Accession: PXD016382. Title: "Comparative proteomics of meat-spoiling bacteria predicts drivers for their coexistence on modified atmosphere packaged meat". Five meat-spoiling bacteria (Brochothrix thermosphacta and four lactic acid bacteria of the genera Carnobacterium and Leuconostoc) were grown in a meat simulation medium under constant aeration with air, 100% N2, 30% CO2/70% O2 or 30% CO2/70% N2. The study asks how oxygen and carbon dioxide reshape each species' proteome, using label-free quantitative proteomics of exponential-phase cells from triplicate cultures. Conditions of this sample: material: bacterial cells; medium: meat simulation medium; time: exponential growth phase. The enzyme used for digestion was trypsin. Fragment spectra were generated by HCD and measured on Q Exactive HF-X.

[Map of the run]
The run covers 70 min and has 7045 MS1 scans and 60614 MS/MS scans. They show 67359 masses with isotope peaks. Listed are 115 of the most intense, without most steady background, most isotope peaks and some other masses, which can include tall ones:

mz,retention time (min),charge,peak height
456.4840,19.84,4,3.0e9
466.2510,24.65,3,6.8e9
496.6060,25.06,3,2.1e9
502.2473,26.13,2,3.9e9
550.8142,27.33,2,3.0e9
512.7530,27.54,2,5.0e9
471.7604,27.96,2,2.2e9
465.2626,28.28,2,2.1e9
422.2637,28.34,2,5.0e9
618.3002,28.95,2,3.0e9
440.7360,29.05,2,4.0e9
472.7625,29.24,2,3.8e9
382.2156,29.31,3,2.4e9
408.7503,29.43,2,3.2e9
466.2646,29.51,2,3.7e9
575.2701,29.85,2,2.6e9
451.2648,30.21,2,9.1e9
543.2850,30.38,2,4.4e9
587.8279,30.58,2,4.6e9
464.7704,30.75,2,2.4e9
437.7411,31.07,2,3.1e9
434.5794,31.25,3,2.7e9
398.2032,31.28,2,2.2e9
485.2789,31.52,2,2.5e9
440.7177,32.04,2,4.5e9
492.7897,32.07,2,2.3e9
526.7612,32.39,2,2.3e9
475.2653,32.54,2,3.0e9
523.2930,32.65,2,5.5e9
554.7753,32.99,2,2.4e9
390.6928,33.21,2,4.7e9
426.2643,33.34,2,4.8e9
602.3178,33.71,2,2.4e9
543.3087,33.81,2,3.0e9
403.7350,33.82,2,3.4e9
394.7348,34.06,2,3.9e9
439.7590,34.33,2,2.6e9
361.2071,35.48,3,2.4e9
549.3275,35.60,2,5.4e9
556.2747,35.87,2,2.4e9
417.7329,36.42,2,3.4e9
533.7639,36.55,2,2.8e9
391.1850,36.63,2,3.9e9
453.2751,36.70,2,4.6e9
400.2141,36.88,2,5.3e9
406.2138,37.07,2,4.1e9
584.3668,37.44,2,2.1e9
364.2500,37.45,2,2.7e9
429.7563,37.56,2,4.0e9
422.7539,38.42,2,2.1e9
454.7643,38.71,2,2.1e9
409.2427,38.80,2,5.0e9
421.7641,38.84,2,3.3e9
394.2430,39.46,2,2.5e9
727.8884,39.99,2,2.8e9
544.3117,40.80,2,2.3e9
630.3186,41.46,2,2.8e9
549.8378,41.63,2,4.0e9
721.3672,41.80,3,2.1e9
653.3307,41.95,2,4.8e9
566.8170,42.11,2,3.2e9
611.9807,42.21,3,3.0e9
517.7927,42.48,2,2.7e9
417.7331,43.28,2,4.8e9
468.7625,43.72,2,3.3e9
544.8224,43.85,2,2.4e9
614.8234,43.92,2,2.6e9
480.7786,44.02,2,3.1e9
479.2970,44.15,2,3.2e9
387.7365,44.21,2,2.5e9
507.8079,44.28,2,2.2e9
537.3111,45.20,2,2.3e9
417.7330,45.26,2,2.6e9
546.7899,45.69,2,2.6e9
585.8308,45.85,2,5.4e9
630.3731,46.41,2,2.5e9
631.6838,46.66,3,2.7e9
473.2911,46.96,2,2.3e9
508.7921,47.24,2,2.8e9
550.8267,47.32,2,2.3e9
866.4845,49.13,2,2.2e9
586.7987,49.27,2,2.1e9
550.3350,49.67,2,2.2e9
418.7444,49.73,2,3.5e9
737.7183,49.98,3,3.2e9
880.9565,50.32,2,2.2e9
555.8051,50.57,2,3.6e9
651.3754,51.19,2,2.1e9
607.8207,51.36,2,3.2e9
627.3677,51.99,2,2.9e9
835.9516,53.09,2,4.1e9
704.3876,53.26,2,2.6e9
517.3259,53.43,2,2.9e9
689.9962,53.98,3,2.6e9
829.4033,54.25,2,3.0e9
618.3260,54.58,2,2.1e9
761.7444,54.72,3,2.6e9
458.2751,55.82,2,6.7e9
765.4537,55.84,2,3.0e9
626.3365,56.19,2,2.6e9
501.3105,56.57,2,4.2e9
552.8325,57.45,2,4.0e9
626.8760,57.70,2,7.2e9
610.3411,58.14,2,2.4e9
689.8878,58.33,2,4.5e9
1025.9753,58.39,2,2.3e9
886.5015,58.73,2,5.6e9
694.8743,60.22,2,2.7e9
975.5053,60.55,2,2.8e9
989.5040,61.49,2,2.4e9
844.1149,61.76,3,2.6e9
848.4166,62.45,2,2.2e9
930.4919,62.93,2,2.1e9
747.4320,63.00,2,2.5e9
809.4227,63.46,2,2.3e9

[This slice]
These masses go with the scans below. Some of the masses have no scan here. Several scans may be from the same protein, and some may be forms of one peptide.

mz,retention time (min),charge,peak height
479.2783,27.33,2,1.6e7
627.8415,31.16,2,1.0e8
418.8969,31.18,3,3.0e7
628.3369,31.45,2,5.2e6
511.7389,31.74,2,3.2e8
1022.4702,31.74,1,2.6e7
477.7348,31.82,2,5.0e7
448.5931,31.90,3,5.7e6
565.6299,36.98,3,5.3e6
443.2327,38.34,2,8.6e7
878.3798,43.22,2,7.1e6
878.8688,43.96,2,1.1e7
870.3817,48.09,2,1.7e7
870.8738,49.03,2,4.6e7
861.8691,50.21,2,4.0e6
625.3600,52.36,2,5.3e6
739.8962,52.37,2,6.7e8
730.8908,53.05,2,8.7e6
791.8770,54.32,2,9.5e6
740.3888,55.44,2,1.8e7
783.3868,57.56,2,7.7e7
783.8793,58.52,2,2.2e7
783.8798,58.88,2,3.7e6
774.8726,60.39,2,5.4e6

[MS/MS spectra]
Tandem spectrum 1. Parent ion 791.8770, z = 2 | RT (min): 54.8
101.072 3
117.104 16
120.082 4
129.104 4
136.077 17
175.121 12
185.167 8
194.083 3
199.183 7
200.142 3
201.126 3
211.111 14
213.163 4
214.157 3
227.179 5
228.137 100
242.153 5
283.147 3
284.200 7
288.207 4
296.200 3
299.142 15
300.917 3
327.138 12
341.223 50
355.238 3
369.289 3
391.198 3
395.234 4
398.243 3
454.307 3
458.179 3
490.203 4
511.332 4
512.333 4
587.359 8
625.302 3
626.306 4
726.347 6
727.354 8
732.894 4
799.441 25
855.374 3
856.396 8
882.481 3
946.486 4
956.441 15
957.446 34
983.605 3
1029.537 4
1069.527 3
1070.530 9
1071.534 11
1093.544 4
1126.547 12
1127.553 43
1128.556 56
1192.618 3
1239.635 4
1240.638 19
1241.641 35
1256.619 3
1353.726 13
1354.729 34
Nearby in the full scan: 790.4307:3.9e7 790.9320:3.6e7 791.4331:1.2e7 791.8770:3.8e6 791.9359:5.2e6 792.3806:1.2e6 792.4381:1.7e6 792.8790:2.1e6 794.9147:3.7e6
Top candidate: YYYFM[Oxidation]PN[Deamidated]GIELR, 75% or other, 25%
Source protein: dextransucrase (KIJ07_01180, A0ABS7V231), if the peptide is right
Peak assignments: 799.441 y7, 136.077 imm. Y, 299.142 a2, 175.121 y1, 327.138 b2, 587.359 y5, 946.486 y8, 1093.544 y9, 490.203 b3, 288.207 y2, 120.082 imm. F, 1192.618 y10-64, 1256.619 y10, 882.481 y8-64

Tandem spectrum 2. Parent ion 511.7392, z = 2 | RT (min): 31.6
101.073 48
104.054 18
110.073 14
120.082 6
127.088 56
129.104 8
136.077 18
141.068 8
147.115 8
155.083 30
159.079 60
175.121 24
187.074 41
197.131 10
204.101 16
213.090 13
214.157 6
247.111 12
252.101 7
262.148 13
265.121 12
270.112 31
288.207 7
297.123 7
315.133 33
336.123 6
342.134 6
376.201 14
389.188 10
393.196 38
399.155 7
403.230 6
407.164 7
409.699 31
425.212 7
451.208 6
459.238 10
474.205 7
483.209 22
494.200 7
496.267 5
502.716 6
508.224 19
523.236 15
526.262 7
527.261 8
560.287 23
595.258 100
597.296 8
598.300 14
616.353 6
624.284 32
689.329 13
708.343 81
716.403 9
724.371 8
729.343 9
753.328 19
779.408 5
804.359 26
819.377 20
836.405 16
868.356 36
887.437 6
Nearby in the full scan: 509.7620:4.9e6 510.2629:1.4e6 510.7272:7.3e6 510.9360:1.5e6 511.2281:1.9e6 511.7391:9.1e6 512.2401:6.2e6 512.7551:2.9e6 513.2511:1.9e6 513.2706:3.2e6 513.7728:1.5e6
Top candidate: DAQLSDMSR, 99%
Source protein: dextransucrase (KIJ07_01180, A0ABS7V231)
Peak assignments: 595.258 y5, 708.343 y6, 159.079 a2, 101.073 imm. Q, 187.074 b2, 393.196 y3, 315.133 b3, 409.699 y7-18^2+, 175.121 y1, 819.377 y7-17, 508.224 y4, 104.054 imm. M, 836.405 y7, 297.123 b3-18

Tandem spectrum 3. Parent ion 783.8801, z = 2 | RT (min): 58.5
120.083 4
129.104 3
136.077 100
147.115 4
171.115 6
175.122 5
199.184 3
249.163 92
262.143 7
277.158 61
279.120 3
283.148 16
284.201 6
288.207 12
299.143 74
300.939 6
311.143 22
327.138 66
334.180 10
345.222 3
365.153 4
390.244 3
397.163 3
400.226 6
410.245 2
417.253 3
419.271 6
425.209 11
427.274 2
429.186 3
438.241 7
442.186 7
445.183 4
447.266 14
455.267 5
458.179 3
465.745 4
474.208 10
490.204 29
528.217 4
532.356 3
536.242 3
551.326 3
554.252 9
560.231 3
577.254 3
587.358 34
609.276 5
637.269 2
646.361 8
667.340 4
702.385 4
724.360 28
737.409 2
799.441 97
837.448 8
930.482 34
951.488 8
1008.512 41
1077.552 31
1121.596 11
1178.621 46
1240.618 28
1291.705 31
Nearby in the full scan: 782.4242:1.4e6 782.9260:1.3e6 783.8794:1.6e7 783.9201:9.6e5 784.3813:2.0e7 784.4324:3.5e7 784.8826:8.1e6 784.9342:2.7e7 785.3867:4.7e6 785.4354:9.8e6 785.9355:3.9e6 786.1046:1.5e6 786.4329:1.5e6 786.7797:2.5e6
Top candidate: YYYFMPN[Deamidated]GIELR, 99%
Source protein: dextransucrase (KIJ07_01180, A0ABS7V231)
Peak assignments: 136.077 imm. Y, 799.441 y7, 299.143 a2, 327.138 b2, 587.358 y5, 930.482 y8, 1077.552 y9, 490.204 b3, 1240.618 y10, 311.143 internal-YF, 283.148 internal-YF-28, 288.207 y2, 474.208 internal-YYF, 442.186 internal-YFM, 171.115 internal-GI, 400.226 y7^2+, 175.122 y1, 609.276 a4, 120.083 imm. F, 702.385 y6, 465.745 y8^2+, 417.253 y3, 279.120 internal-FM, 637.269 b4

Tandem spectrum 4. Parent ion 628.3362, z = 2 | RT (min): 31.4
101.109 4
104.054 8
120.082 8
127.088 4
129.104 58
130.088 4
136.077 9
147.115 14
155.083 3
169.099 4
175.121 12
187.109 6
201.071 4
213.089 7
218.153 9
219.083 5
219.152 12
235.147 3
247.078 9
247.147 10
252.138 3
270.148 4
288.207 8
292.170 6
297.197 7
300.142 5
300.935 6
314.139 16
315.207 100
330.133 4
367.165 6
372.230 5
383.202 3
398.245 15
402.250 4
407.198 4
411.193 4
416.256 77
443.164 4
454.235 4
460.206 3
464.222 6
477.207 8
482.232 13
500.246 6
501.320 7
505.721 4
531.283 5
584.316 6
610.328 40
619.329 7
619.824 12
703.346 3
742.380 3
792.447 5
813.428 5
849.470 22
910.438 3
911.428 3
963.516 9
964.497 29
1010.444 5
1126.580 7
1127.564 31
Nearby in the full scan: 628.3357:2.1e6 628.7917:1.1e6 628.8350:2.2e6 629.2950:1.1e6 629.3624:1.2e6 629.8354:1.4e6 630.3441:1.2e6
Top candidate: KYN[Deamidated]GYQVQVR, 99%
Source protein: dextransucrase (KIJ07_01180, A0ABS7V231)
Peak assignments: 1127.564 y9, 964.497 y8, 849.470 y7, 175.121 y1, 619.824 precursor-17^2+, 136.077 imm. Y, 501.320 y4, 619.329 precursor-18^2+, 464.222 b4, 292.170 b2, 792.447 y6, 101.109 a1, 402.250 y3, 407.198 b3

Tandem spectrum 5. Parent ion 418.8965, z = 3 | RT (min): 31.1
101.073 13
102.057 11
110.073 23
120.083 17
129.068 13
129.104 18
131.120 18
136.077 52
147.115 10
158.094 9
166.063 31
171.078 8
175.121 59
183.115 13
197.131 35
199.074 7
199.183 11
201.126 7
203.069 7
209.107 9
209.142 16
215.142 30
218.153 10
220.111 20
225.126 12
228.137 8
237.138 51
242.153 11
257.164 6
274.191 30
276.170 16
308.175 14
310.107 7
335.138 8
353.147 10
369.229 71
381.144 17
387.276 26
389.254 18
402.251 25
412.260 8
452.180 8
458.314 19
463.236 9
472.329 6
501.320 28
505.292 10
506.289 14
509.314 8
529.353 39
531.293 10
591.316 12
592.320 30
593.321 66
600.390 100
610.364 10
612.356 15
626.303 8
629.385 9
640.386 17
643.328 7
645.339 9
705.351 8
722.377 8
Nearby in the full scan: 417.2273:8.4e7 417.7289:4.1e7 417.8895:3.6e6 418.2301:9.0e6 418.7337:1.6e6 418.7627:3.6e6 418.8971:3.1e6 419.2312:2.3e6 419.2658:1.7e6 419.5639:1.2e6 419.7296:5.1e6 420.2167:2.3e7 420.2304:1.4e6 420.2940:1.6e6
Against scan 4, the neutral mass is about 0.99 Da lighter. Recurring here: scan 4's y1, y3 and y4. Moved by the same mass: scan 4's b4 to 463.236.
Top candidate: KYNGYQVQVR, 99%
Source protein: dextransucrase (KIJ07_01180, A0ABS7V231)
Peak assignments: 175.121 y1, 136.077 imm. Y, 274.191 y2, 501.320 y4, 402.251 y3, 612.356 y5-17, 101.073 imm. Q, 629.385 y5, 158.094 y1-17, 463.236 b4, 626.303 b5, 335.138 internal-YNG, 257.164 y2-17

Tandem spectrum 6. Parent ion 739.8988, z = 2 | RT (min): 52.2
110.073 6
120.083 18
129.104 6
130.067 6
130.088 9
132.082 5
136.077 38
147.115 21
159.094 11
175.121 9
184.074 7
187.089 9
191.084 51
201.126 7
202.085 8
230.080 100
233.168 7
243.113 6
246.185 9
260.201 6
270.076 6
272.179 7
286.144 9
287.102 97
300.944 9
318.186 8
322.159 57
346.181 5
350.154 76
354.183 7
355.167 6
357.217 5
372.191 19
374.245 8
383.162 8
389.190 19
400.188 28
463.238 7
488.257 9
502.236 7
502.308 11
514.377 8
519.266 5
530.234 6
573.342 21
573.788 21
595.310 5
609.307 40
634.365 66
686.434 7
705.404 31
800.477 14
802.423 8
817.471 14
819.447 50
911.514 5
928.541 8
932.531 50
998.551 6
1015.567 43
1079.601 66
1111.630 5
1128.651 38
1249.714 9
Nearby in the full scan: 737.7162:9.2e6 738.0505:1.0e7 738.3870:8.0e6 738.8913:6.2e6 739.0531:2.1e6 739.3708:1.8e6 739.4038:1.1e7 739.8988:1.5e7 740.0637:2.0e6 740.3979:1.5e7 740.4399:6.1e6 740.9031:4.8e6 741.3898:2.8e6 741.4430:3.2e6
Top candidate: NDGLFLNAPYQVK, 99%
Source protein: dextransucrase (KIJ07_01180, A0ABS7V231)
Peak assignments: 230.080 b2, 287.102 b3, 1079.601 y9, 634.365 y5, 932.531 y8, 819.447 y7, 136.077 imm. Y, 705.404 y6, 400.188 b4, 147.115 y1, 372.191 a4, 389.190 internal-PYQ, 120.083 imm. F, 130.088 y1-17, 1249.714 y11, 286.144 internal-DGL, 246.185 y2, 488.257 internal-PYQV, 374.245 y3, 383.162 b4-17, 318.186 internal-GLF, 802.423 y7-17, 202.085 a2, 270.076 b3-17, 129.104 y1-18, 530.234 b5-17, 357.217 y3-17

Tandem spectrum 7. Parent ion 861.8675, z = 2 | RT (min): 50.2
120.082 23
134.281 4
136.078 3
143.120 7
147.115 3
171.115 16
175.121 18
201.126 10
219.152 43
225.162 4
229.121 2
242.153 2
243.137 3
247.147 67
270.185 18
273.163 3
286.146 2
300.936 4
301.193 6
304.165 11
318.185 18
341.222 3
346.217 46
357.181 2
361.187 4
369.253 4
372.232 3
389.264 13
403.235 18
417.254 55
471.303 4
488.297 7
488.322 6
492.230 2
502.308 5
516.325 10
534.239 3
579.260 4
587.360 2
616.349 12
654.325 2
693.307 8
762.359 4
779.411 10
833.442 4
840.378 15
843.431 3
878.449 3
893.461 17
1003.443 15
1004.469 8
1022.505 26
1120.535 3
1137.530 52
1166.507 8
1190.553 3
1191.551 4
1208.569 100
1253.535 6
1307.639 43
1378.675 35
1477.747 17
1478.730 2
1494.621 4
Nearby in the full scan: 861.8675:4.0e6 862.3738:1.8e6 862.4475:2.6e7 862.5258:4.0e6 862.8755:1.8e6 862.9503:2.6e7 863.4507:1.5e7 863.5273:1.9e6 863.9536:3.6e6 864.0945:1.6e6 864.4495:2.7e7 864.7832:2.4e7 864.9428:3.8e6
Top candidate: DLN[Ammonia-loss]GSSYYFNSMGER, 70% or other, 30%
Source protein: dextransucrase (KIJ07_01180, A0ABS7V231), if the peptide is right
Peak assignments: 120.082 imm. F, 175.121 y1, 840.378 y7, 1003.443 y8, 304.165 y2, 201.126 a2, 1166.507 y9, 693.307 y6, 1253.535 y10, 579.260 y5, 361.187 y3, 1494.621 y13, 136.078 imm. Y, 229.121 b2, 492.230 y4

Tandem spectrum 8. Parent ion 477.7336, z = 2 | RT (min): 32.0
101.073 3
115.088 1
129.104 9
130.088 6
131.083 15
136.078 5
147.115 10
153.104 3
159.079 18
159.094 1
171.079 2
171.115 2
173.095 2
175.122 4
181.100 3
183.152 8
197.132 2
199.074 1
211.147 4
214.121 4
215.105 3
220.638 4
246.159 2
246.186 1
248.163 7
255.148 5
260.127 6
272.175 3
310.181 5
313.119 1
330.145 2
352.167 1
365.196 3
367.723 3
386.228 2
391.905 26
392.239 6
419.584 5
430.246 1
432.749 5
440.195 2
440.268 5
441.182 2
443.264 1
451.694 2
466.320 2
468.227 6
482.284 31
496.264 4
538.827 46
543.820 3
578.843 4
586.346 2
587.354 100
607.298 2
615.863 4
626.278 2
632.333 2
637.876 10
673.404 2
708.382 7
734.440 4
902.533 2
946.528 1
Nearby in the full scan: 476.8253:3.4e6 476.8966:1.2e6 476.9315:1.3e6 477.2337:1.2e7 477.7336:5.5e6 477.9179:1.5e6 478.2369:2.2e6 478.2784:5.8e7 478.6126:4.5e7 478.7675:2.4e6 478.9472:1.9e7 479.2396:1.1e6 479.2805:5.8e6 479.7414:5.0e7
Top candidate: QSNQWYK via the M+1 peak, 50% or other, 50%
Source protein: dextransucrase (KIJ07_01180, A0ABS7V231), if the peptide is right
Peak assignments: 147.115 y1, 468.227 precursor-18^2+, 130.088 y1-17, 310.181 y2, 136.078 imm. Y, 496.264 y3, 101.073 a1, 330.145 b3, 441.182 b4-17, 626.278 b5-18, 440.195 b4-18, 607.298 y4-17, 159.094 imm. W, 199.074 b2-17, 313.119 b3-17

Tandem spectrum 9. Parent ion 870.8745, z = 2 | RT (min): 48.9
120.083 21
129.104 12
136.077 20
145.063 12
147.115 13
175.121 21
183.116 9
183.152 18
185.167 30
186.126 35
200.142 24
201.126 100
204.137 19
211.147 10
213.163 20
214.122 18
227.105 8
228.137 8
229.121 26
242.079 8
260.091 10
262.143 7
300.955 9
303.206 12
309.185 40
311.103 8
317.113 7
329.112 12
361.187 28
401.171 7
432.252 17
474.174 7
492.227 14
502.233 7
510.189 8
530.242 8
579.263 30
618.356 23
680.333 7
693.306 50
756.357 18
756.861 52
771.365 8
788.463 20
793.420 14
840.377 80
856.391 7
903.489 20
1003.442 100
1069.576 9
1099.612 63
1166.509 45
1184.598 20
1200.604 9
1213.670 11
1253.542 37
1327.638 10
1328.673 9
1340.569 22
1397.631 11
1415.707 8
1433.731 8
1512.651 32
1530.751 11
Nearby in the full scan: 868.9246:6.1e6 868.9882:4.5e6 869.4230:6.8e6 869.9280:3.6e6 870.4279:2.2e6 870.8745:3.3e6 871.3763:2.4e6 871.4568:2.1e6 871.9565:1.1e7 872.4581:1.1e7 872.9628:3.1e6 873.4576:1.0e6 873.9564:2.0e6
Top candidate: DLN[Deamidated]GSSYYFNSMGER, 98%
Source protein: dextransucrase (KIJ07_01180, A0ABS7V231)
Peak assignments: 1003.442 y8, 201.126 a2, 840.377 y7, 693.306 y6, 1166.509 y9, 1253.542 y10, 579.263 y5, 361.187 y3, 229.121 b2, 1340.569 y11, 175.121 y1, 120.083 imm. F, 136.077 imm. Y, 492.227 y4, 145.063 internal-GS, 260.091 internal-N[Deamidated]GS, 242.079 internal-N[Deamidated]GS-18, 401.171 b4

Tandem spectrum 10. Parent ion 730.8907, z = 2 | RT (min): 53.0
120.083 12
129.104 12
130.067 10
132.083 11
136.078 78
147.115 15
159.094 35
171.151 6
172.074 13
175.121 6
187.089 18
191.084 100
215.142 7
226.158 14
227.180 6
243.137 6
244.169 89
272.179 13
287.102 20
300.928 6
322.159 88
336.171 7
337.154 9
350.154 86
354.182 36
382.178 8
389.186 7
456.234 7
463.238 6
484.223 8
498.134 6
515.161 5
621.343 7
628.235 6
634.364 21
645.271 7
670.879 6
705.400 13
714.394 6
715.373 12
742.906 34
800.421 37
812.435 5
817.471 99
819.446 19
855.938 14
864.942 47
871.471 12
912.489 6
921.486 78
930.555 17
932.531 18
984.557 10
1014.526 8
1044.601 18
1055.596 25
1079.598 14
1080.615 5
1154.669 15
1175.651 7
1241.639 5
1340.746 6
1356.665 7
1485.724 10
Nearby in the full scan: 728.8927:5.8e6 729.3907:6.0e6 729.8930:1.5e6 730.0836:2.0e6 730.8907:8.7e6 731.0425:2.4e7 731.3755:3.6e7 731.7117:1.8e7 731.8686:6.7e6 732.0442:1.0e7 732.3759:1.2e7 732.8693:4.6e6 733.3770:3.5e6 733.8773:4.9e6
Top candidate: ND[Dehydrated]GLFLNAPYQVK, 30% or other, 70%
Source protein: dextransucrase (KIJ07_01180, A0ABS7V231), if the peptide is right
Peak assignments: 136.078 imm. Y, 354.182 a4, 634.364 y5, 819.446 y7, 932.531 y8, 147.115 y1, 1079.598 y9, 705.400 y6, 129.104 y1-18, 120.083 imm. F, 382.178 b4, 1175.651 y10-17

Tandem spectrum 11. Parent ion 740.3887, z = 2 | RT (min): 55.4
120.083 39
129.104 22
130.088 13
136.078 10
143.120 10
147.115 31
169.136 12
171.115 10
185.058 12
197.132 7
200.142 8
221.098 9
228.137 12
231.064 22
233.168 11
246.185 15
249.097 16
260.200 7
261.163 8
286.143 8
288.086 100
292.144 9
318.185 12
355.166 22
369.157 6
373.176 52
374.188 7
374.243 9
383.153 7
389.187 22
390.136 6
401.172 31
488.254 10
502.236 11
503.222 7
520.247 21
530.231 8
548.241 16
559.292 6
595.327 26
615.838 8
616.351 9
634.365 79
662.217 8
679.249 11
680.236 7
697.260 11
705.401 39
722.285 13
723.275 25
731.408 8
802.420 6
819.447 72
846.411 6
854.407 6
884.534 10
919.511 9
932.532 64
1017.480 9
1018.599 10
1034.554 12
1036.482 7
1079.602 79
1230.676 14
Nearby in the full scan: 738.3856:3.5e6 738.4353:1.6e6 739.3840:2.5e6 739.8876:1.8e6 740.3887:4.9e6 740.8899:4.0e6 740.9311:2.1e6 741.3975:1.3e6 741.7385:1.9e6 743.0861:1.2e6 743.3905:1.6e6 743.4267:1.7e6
Compared with scan 6, this peptide measures about 0.98 Da heavier. Recurring here: scan 6's y1, y2, y3, y5, y6, y7, y8 and y9. Moved by the same mass: scan 6's b2 to 231.064, b3 to 288.086, b4 to 401.172.
Top candidate: N[Deamidated]DGLFLNAPYQVK, 99%
Source protein: dextransucrase (KIJ07_01180, A0ABS7V231)
Peak assignments: 288.086 b3, 634.365 y5, 1079.602 y9, 819.447 y7, 932.532 y8, 373.176 a4, 120.083 imm. F, 705.401 y6, 401.172 b4, 147.115 y1, 129.104 y1-18, 231.064 b2, 389.187 internal-PYQ, 520.247 a5, 548.241 b5, 246.185 y2, 130.088 y1-17, 228.137 internal-LN, 318.185 internal-GLF, 233.168 internal-LF-28, 171.115 internal-GL, 143.120 internal-GL-28, 488.254 internal-PYQV, 136.078 imm. Y, 374.243 y3, 200.142 internal-LN-28, 530.231 b5-18, 286.143 internal-DGL, 261.163 internal-LF, 802.420 y7-17, 846.411 b8

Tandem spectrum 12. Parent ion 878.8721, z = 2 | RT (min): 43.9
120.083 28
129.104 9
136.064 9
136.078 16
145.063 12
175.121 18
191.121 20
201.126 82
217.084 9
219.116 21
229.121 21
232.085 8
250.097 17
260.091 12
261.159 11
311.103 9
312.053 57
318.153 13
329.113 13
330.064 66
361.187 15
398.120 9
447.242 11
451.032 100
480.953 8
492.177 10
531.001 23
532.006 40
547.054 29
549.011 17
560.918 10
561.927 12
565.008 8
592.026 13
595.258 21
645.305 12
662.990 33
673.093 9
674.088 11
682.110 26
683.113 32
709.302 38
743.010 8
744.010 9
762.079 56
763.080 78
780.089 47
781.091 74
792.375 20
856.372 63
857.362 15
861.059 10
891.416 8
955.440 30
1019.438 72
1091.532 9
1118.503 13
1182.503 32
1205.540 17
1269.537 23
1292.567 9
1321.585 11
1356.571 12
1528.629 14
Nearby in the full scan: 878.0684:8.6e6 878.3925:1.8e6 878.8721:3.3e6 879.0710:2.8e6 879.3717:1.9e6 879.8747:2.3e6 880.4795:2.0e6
Against scan 9, the neutral mass is about 16.00 Da heavier. The peaks in common include that scan's b2, y1 and y3. Moved by the same mass: that scan's y5 to 595.258, y6 to 709.302, y7 to 856.372, y8 to 1019.438, y9 to 1182.503.
Top candidate: DLN[Deamidated]GSSYYFNSM[Oxidation]GER, 98%
Source protein: dextransucrase (KIJ07_01180, A0ABS7V231)
Peak assignments: 201.126 a2, 1019.438 y8, 856.372 y7, 709.302 y6, 1182.503 y9, 955.440 y8-64, 120.083 imm. F, 1269.537 y10, 229.121 b2, 595.258 y5, 792.375 y7-64, 175.121 y1, 1205.540 y10-64, 136.078 imm. Y, 361.187 y3, 1528.629 y13, 1118.503 y9-64, 1356.571 y11, 645.305 y6-64, 260.091 internal-N[Deamidated]GS, 1292.567 y11-64

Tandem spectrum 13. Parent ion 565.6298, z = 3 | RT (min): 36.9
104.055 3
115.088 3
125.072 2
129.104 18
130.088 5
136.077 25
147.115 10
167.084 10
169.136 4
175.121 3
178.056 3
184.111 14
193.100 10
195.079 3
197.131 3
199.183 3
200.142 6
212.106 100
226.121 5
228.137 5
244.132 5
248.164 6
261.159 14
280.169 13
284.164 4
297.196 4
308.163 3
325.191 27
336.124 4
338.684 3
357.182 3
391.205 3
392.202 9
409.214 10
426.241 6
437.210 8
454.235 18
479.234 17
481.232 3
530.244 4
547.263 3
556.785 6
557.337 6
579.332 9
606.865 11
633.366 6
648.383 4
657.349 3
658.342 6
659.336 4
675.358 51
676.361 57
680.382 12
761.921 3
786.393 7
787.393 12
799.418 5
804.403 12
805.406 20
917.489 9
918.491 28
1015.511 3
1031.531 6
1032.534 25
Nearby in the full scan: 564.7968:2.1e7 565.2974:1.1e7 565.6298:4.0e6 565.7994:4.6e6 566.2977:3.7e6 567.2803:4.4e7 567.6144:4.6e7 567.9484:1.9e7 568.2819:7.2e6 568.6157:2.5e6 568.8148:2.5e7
Top candidate: DGYM[Oxidation]VRPVQGASGLTK, 90%
Source protein: dextransucrase (KIJ07_01180, A0ABS7V231)
Peak assignments: 136.077 imm. Y, 129.104 y1-18, 680.382 y13^2+, 606.865 y12^2+, 147.115 y1, 633.366 y7, 248.164 y2, 130.088 y1-17, 648.383 y13-64^2+, 336.124 b3, 104.055 imm. M, 761.921 y14^2+

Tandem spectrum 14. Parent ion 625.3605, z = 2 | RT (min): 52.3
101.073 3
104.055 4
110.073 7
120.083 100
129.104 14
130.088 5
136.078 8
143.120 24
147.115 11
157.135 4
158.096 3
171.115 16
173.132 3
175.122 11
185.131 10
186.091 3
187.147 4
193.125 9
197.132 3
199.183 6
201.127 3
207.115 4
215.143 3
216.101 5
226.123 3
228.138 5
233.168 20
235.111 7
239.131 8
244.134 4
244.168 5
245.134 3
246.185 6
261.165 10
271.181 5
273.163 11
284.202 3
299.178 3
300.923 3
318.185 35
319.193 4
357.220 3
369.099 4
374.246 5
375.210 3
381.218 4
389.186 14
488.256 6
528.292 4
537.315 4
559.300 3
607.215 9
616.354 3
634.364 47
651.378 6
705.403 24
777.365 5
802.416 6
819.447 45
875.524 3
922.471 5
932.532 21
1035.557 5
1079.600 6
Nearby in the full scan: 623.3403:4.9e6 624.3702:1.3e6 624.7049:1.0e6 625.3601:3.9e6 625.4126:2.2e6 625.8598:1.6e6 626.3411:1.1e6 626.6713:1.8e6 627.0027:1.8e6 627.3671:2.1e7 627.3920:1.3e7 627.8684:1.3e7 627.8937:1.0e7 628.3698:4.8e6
Relative to scan 6, the neutral mass is about 229.08 Da lighter. The two peak together, so the shorter may have broken off the longer in the ion source. Shared peaks include scan 6's y1, y2, y3, y5, y6, y7, y8 and y9. Shifted by that mass: that scan's b4 to 171.115 (b2 here).
Top candidate: GLFLNAPYQVK, 99%
Source protein: dextransucrase (KIJ07_01180, A0ABS7V231)
Peak assignments: 120.083 imm. F, 634.364 y5, 819.447 y7, 318.185 b3, 705.403 y6, 143.120 a2, 932.532 y8, 233.168 internal-LF-28, 171.115 b2, 389.186 internal-PYQ, 129.104 y1-18, 147.115 y1, 261.165 internal-LF, 136.078 imm. Y, 488.256 internal-PYQV, 246.185 y2, 1079.600 y9, 802.416 y7-17, 374.246 y3, 228.138 internal-LN, 130.088 y1-17, 528.292 b5-17, 537.315 y4, 158.096 internal-NA-28, 186.091 internal-NA, 616.354 b6, 375.210 internal-FLN, 357.220 y3-17, 101.073 imm. Q, 299.178 internal-LNA

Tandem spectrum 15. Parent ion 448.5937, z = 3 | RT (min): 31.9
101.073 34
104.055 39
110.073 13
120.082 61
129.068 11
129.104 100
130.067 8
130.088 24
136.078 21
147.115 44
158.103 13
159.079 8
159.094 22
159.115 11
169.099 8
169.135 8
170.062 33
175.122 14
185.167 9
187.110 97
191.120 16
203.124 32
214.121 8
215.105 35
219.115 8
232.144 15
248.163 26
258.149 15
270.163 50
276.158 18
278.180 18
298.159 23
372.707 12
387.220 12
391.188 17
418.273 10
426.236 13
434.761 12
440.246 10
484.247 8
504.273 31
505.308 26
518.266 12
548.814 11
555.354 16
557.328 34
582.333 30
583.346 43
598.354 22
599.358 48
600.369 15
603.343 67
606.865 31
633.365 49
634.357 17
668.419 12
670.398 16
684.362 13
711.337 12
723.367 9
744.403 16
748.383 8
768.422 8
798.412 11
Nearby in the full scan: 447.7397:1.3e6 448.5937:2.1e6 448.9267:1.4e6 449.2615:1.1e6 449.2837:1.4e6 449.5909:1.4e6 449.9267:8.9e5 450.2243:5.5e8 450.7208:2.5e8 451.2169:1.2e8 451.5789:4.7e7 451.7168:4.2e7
Compared with scan 13, the neutral mass is about 351.11 Da lighter. Recurring here: that scan's y1, y2, y7 and y12^2+.
Top candidate: MVRPVQGASGLTK, 99%
Source protein: dextransucrase (KIJ07_01180, A0ABS7V231)
Peak assignments: 129.104 y1-18, 633.365 y7, 147.115 y1, 583.346 b5, 104.055 imm. M, 101.073 imm. Q, 557.328 y11^2+, 203.124 a2, 606.865 y12^2+, 248.163 y2, 505.308 y5, 130.088 y1-17, 598.354 y12-17^2+, 744.403 y8-17, 555.354 a5, 258.149 internal-SGL, 387.220 b3, 372.707 y8-17^2+, 548.814 y11-17^2+, 418.273 y4, 768.422 b7

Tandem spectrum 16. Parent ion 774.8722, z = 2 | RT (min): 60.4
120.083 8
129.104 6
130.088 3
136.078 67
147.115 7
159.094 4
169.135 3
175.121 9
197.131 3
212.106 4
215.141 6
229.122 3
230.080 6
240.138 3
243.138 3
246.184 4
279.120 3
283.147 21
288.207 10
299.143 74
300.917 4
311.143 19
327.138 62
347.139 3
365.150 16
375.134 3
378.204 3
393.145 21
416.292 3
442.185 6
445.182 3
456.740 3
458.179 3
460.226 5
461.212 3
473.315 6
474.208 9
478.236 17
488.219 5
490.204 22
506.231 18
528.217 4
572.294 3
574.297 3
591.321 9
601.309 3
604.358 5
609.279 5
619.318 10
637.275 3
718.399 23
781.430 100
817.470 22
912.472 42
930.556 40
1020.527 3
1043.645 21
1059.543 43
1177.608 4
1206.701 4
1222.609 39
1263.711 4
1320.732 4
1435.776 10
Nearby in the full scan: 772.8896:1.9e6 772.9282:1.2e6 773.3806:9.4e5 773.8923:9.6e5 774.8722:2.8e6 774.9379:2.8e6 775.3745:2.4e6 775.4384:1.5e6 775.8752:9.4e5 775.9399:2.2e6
Relative to scan 3, the neutral mass is about 18.02 Da lighter. Recurring here: scan 3's b2, b3, b4, y1 and y2. Shifted by that mass, divided by the ion's charge: that scan's y7 to 781.430, y8 to 912.472, y8^2+ to 456.740, y9 to 1059.543, y10 to 1222.609.
Top candidate: YYYFMPN[Ammonia-loss]GIELR, 70% or other, 30%
Source protein: dextransucrase (KIJ07_01180, A0ABS7V231), if the peptide is right
Peak assignments: 781.430 y7, 299.143 a2, 136.078 imm. Y, 327.138 b2, 1059.543 y9, 912.472 y8, 1222.609 y10, 490.204 b3, 283.147 internal-YF-28, 311.143 internal-YF, 288.207 y2, 474.208 internal-YYF, 175.121 y1, 120.083 imm. F, 442.185 internal-YFM, 215.141 internal-IE-28, 609.279 a4, 637.275 b4, 243.138 internal-IE, 456.740 y8^2+, 279.120 internal-FM

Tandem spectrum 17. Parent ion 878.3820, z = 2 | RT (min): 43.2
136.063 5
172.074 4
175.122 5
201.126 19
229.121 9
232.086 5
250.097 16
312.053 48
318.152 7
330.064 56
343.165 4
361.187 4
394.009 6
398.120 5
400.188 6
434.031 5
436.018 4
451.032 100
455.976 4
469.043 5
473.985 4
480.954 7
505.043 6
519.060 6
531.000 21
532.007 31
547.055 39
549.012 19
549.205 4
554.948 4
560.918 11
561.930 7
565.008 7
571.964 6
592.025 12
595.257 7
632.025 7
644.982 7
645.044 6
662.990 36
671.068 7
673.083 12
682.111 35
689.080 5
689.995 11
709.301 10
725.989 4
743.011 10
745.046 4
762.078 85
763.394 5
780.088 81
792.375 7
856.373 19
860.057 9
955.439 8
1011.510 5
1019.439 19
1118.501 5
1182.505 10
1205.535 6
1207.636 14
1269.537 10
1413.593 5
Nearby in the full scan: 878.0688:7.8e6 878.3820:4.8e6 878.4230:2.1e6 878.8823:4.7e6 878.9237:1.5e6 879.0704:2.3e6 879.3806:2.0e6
Against scan 12, this peptide measures about 0.98 Da lighter. The peaks in common include that scan's y1, y3, y5, y6, y7, y8, y9 and y10.
Top candidate: DLNGSSYYFNSM[Oxidation]GER, 90%
Source protein: dextransucrase (KIJ07_01180, A0ABS7V231)
Peak assignments: 201.126 a2, 856.373 y7, 1019.439 y8, 709.301 y6, 1269.537 y10, 1182.505 y9, 229.121 b2, 955.439 y8-64, 792.375 y7-64, 595.257 y5, 1205.535 y10-64, 400.188 b4, 1413.593 y12, 1118.501 y9-64, 175.122 y1, 361.187 y3, 343.165 b3

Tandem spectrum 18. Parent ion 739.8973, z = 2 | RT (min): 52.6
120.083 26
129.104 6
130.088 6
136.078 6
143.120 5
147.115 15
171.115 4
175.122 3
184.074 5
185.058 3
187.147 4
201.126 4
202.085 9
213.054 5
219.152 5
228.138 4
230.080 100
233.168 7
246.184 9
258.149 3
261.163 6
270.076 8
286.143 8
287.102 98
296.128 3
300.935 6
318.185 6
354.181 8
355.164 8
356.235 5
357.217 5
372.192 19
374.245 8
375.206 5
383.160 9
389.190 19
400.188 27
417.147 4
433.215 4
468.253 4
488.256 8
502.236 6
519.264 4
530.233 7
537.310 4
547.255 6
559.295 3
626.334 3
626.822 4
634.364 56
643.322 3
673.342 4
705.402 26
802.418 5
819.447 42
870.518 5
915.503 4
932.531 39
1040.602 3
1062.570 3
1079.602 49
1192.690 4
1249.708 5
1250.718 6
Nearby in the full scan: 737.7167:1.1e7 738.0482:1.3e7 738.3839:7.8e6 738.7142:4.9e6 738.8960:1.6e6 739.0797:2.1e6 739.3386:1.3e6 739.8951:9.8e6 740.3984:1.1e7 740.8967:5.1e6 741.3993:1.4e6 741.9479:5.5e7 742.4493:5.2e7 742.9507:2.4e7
Same precursor as scan 6 and at about the same time. The peaks in common include scan 6's y2, y3, y5, y6, y7, y8, y9 and y11.
Top candidate: NDGLFLNAPYQVK, 99%
Source protein: dextransucrase (KIJ07_01180, A0ABS7V231)
Peak assignments: 230.080 b2, 287.102 b3, 634.364 y5, 1079.602 y9, 819.447 y7, 932.531 y8, 400.188 b4, 120.083 imm. F, 705.402 y6, 389.190 internal-PYQ, 372.192 a4, 147.115 y1, 383.160 b4-17, 202.085 a2, 246.184 y2, 286.143 internal-DGL, 488.256 internal-PYQV, 270.076 b3-17, 374.245 y3, 233.168 internal-LF-28, 530.233 b5-17, 130.088 y1-17, 129.104 y1-18, 318.185 internal-GLF, 547.255 b5, 136.078 imm. Y, 261.163 internal-LF, 1250.718 y11 iso1, 1249.708 y11, 802.418 y7-17, 213.054 b2-17, 375.206 internal-FLN, 143.120 internal-GL-28, 356.235 y3-18, 357.217 y3-17, 1192.690 y10, 171.115 internal-GL, 519.264 a5, 228.138 internal-LN, 915.503 y8-17, 537.310 y4, 433.215 internal-DGLF, 1062.570 y9-17, 643.322 b6-17

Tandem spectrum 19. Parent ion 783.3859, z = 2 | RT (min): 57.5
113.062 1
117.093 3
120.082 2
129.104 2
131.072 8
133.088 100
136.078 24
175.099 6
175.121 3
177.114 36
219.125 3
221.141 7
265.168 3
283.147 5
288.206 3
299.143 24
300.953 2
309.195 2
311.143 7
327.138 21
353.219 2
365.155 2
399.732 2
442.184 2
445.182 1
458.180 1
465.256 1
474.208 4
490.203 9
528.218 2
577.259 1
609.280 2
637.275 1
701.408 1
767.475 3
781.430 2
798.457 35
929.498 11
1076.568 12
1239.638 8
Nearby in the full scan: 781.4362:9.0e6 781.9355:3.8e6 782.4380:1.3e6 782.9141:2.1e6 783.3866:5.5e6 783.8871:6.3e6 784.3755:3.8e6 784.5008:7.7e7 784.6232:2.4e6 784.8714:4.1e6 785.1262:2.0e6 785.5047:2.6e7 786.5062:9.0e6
Compared with scan 3, the neutral mass is about 0.99 Da lighter. Recurring here: scan 3's b2, b3, b4, y1 and y2. Moved by the same mass, divided by the ion's charge: that scan's y6 to 701.408, y7 to 798.457, y7^2+ to 399.732, y8 to 929.498, y8^2+ to 465.256.
Top candidate: YYYFMPNGIELR, 99%
Source protein: dextransucrase (KIJ07_01180, A0ABS7V231)
Peak assignments: 798.457 y7, 299.143 a2, 136.078 imm. Y, 327.138 b2, 1076.568 y9, 929.498 y8, 490.203 b3, 1239.638 y10, 311.143 internal-YF, 283.147 internal-YF-28, 474.208 internal-YYF, 288.206 y2, 175.121 y1, 120.082 imm. F, 442.184 internal-YFM, 399.732 y7^2+, 781.430 y7-17, 609.280 a4, 701.408 y6, 465.256 y8^2+, 637.275 b4

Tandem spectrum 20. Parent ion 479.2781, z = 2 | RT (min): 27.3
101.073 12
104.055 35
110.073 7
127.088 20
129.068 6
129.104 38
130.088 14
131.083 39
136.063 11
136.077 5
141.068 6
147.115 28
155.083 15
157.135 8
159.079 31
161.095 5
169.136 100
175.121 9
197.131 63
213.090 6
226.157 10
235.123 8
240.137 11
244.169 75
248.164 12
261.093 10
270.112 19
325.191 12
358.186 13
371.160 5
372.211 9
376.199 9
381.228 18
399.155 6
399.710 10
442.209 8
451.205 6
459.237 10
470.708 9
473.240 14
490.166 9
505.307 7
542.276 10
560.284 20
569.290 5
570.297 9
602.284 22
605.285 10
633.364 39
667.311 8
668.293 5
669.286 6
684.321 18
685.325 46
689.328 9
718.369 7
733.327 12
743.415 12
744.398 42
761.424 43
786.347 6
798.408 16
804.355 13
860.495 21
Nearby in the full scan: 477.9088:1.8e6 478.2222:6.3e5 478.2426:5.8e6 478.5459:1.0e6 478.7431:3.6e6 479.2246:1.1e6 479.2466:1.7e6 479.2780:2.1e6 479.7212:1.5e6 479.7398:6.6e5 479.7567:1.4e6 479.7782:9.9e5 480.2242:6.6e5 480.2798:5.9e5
Relative to scan 15, this peptide measures about 386.22 Da lighter. Shared peaks include that scan's y1, y2, y5 and y7. Shifted by that mass: scan 15's b5 to 197.131 (b2 here).
Top candidate: PVQGASGLTK, 99%
Source protein: dextransucrase (KIJ07_01180, A0ABS7V231)
Peak assignments: 169.136 a2, 197.131 b2, 761.424 y8, 744.398 y8-17, 633.364 y7, 129.104 y1-18, 147.115 y1, 860.495 y9, 130.088 y1-17, 248.164 y2, 743.415 y8-18, 101.073 imm. Q, 325.191 b3, 372.211 y8-18^2+, 505.307 y5

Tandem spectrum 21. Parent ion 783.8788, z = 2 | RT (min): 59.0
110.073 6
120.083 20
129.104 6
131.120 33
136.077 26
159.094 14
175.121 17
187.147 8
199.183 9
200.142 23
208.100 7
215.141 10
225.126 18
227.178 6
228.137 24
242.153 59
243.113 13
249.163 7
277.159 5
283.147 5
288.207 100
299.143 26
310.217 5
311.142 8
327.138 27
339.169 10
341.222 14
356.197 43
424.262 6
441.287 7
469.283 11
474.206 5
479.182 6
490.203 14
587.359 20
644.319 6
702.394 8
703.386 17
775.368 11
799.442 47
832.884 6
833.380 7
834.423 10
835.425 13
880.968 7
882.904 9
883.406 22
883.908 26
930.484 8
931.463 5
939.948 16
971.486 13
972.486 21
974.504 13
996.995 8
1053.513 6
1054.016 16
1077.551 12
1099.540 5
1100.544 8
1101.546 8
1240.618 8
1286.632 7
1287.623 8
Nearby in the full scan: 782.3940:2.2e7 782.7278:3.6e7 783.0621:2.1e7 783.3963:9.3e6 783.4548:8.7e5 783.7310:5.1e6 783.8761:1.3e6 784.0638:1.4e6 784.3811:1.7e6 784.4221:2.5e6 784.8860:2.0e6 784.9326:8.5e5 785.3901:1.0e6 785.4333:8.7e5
The same precursor as scan 3 and at about the same time. The peaks in common include scan 3's b3, y1, y2, y5, y7, y8, y9 and y10.
Top candidate: YYYFMPN[Deamidated]GIELR, 99%
Source protein: dextransucrase (KIJ07_01180, A0ABS7V231)
Peak assignments: 288.207 y2, 799.442 y7, 327.138 b2, 136.077 imm. Y, 299.143 a2, 120.083 imm. F, 587.359 y5, 175.121 y1, 490.203 b3, 1077.551 y9, 775.368 precursor-17^2+, 1240.618 y10, 930.484 y8, 474.206 internal-YYF

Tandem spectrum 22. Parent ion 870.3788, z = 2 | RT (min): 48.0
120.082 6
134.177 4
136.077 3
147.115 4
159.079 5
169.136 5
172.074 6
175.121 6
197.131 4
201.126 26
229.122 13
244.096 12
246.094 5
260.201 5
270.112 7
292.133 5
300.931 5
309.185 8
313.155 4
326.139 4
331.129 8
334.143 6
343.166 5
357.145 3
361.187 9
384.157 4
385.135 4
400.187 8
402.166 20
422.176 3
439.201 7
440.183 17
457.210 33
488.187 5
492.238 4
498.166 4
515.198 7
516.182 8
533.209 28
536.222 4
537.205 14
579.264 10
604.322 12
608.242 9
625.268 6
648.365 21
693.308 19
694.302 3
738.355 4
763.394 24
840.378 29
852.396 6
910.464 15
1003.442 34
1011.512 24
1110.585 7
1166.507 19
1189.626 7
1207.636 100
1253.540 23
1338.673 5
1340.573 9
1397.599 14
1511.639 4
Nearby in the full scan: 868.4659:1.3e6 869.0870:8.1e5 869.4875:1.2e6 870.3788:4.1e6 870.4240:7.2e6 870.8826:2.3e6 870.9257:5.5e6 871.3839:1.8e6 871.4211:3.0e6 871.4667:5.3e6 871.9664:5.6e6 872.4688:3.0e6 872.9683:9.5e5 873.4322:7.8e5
Relative to scan 9, this peptide measures about 0.99 Da lighter. The peaks in common include that scan's y3, y5, y6, y7, y8, y9, y10 and y11. Moved by the same mass: scan 9's b4 to 400.187.
Top candidate: DLNGSSYYFNSMGER, 99%
Source protein: dextransucrase (KIJ07_01180, A0ABS7V231)
Peak assignments: 1003.442 y8, 840.378 y7, 201.126 a2, 1253.540 y10, 1166.507 y9, 693.308 y6, 1397.599 y12, 229.122 b2, 579.264 y5, 1340.573 y11, 361.187 y3, 400.187 b4, 120.082 imm. F, 175.121 y1, 343.166 b3, 1511.639 y13, 326.139 b3-17, 136.077 imm. Y

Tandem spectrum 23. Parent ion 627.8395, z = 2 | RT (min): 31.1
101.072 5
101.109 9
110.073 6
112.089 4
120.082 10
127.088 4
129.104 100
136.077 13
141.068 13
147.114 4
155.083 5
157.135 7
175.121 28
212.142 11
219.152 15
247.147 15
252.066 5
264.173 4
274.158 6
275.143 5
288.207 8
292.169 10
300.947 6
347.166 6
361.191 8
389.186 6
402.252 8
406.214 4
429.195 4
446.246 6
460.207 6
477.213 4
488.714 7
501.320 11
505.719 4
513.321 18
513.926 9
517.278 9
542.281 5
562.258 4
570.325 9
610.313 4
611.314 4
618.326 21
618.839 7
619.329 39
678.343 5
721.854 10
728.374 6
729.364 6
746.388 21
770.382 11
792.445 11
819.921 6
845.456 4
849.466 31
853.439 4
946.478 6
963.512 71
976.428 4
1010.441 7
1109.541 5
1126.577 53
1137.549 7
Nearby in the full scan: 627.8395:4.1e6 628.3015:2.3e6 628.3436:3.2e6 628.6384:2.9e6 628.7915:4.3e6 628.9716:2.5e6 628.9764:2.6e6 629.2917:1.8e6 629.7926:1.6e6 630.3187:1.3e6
Same neutral mass as scan 5, in a different charge state and at about the same time. The peaks in common include that scan's y1, y3 and y4.
Top candidate: KYNGYQVQVR, 99%
Source protein: dextransucrase (KIJ07_01180, A0ABS7V231)
Peak assignments: 963.512 y8, 1126.577 y9, 619.329 precursor-17^2+, 849.466 y7, 175.121 y1, 136.077 imm. Y, 501.320 y4, 792.445 y6, 292.169 b2, 101.109 a1, 402.252 y3, 618.839 precursor-18^2+, 946.478 y8-17, 389.186 b3-17, 274.158 b2-18, 101.072 imm. Q, 1109.541 y9-17, 275.143 b2-17, 406.214 b3, 112.089 imm. R-17, 264.173 a2

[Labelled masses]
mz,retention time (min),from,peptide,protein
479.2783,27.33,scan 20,PVQGASGLTK,dextransucrase (A0ABS7V231)
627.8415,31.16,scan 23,KYNGYQVQVR,dextransucrase (A0ABS7V231)
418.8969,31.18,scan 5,KYNGYQVQVR,dextransucrase (A0ABS7V231)
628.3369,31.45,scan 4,KYN[Deamidated]GYQVQVR,dextransucrase (A0ABS7V231)
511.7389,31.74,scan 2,DAQLSDMSR,dextransucrase (A0ABS7V231)
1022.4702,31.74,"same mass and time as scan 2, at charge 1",DAQLSDMSR,dextransucrase (A0ABS7V231)
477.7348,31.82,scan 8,QSNQWYK via the M+1 peak (only a guess),"dextransucrase (A0ABS7V231), if the peptide is right"
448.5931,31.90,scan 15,MVRPVQGASGLTK,dextransucrase (A0ABS7V231)
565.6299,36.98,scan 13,DGYM[Oxidation]VRPVQGASGLTK,dextransucrase (A0ABS7V231)
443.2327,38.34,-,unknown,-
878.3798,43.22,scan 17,DLNGSSYYFNSM[Oxidation]GER,dextransucrase (A0ABS7V231)
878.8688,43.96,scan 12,DLN[Deamidated]GSSYYFNSM[Oxidation]GER,dextransucrase (A0ABS7V231)
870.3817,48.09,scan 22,DLNGSSYYFNSMGER,dextransucrase (A0ABS7V231)
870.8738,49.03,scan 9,DLN[Deamidated]GSSYYFNSMGER,dextransucrase (A0ABS7V231)
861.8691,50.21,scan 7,DLN[Ammonia-loss]GSSYYFNSMGER (uncertain),"dextransucrase (A0ABS7V231), if the peptide is right"
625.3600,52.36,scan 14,GLFLNAPYQVK,dextransucrase (A0ABS7V231)
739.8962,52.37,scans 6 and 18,NDGLFLNAPYQVK,dextransucrase (A0ABS7V231)
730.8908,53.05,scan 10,ND[Dehydrated]GLFLNAPYQVK (only a guess),"dextransucrase (A0ABS7V231), if the peptide is right"
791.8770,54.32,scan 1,YYYFM[Oxidation]PN[Deamidated]GIELR (uncertain),"dextransucrase (A0ABS7V231), if the peptide is right"
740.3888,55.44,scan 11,N[Deamidated]DGLFLNAPYQVK,dextransucrase (A0ABS7V231)
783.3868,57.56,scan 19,YYYFMPNGIELR,dextransucrase (A0ABS7V231)
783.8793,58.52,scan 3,YYYFMPN[Deamidated]GIELR,dextransucrase (A0ABS7V231)
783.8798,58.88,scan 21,YYYFMPN[Deamidated]GIELR,dextransucrase (A0ABS7V231)
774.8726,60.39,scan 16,YYYFMPN[Ammonia-loss]GIELR (uncertain),"dextransucrase (A0ABS7V231), if the peptide is right"

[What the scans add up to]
- Scans 2, 3, 4, 5, 6, 9, 11, 12, 13, 14, 15, 17, 18, 19, 20, 21, 22 and 23: 9 peptides of dextransucrase (KIJ07_01180, A0ABS7V231). These scans cover residues 1168-1183, 1200-1211, 1217-1231 and 1336-1367 of its 1870 residues. Scans 1, 7, 8, 10 and 16 may belong here too.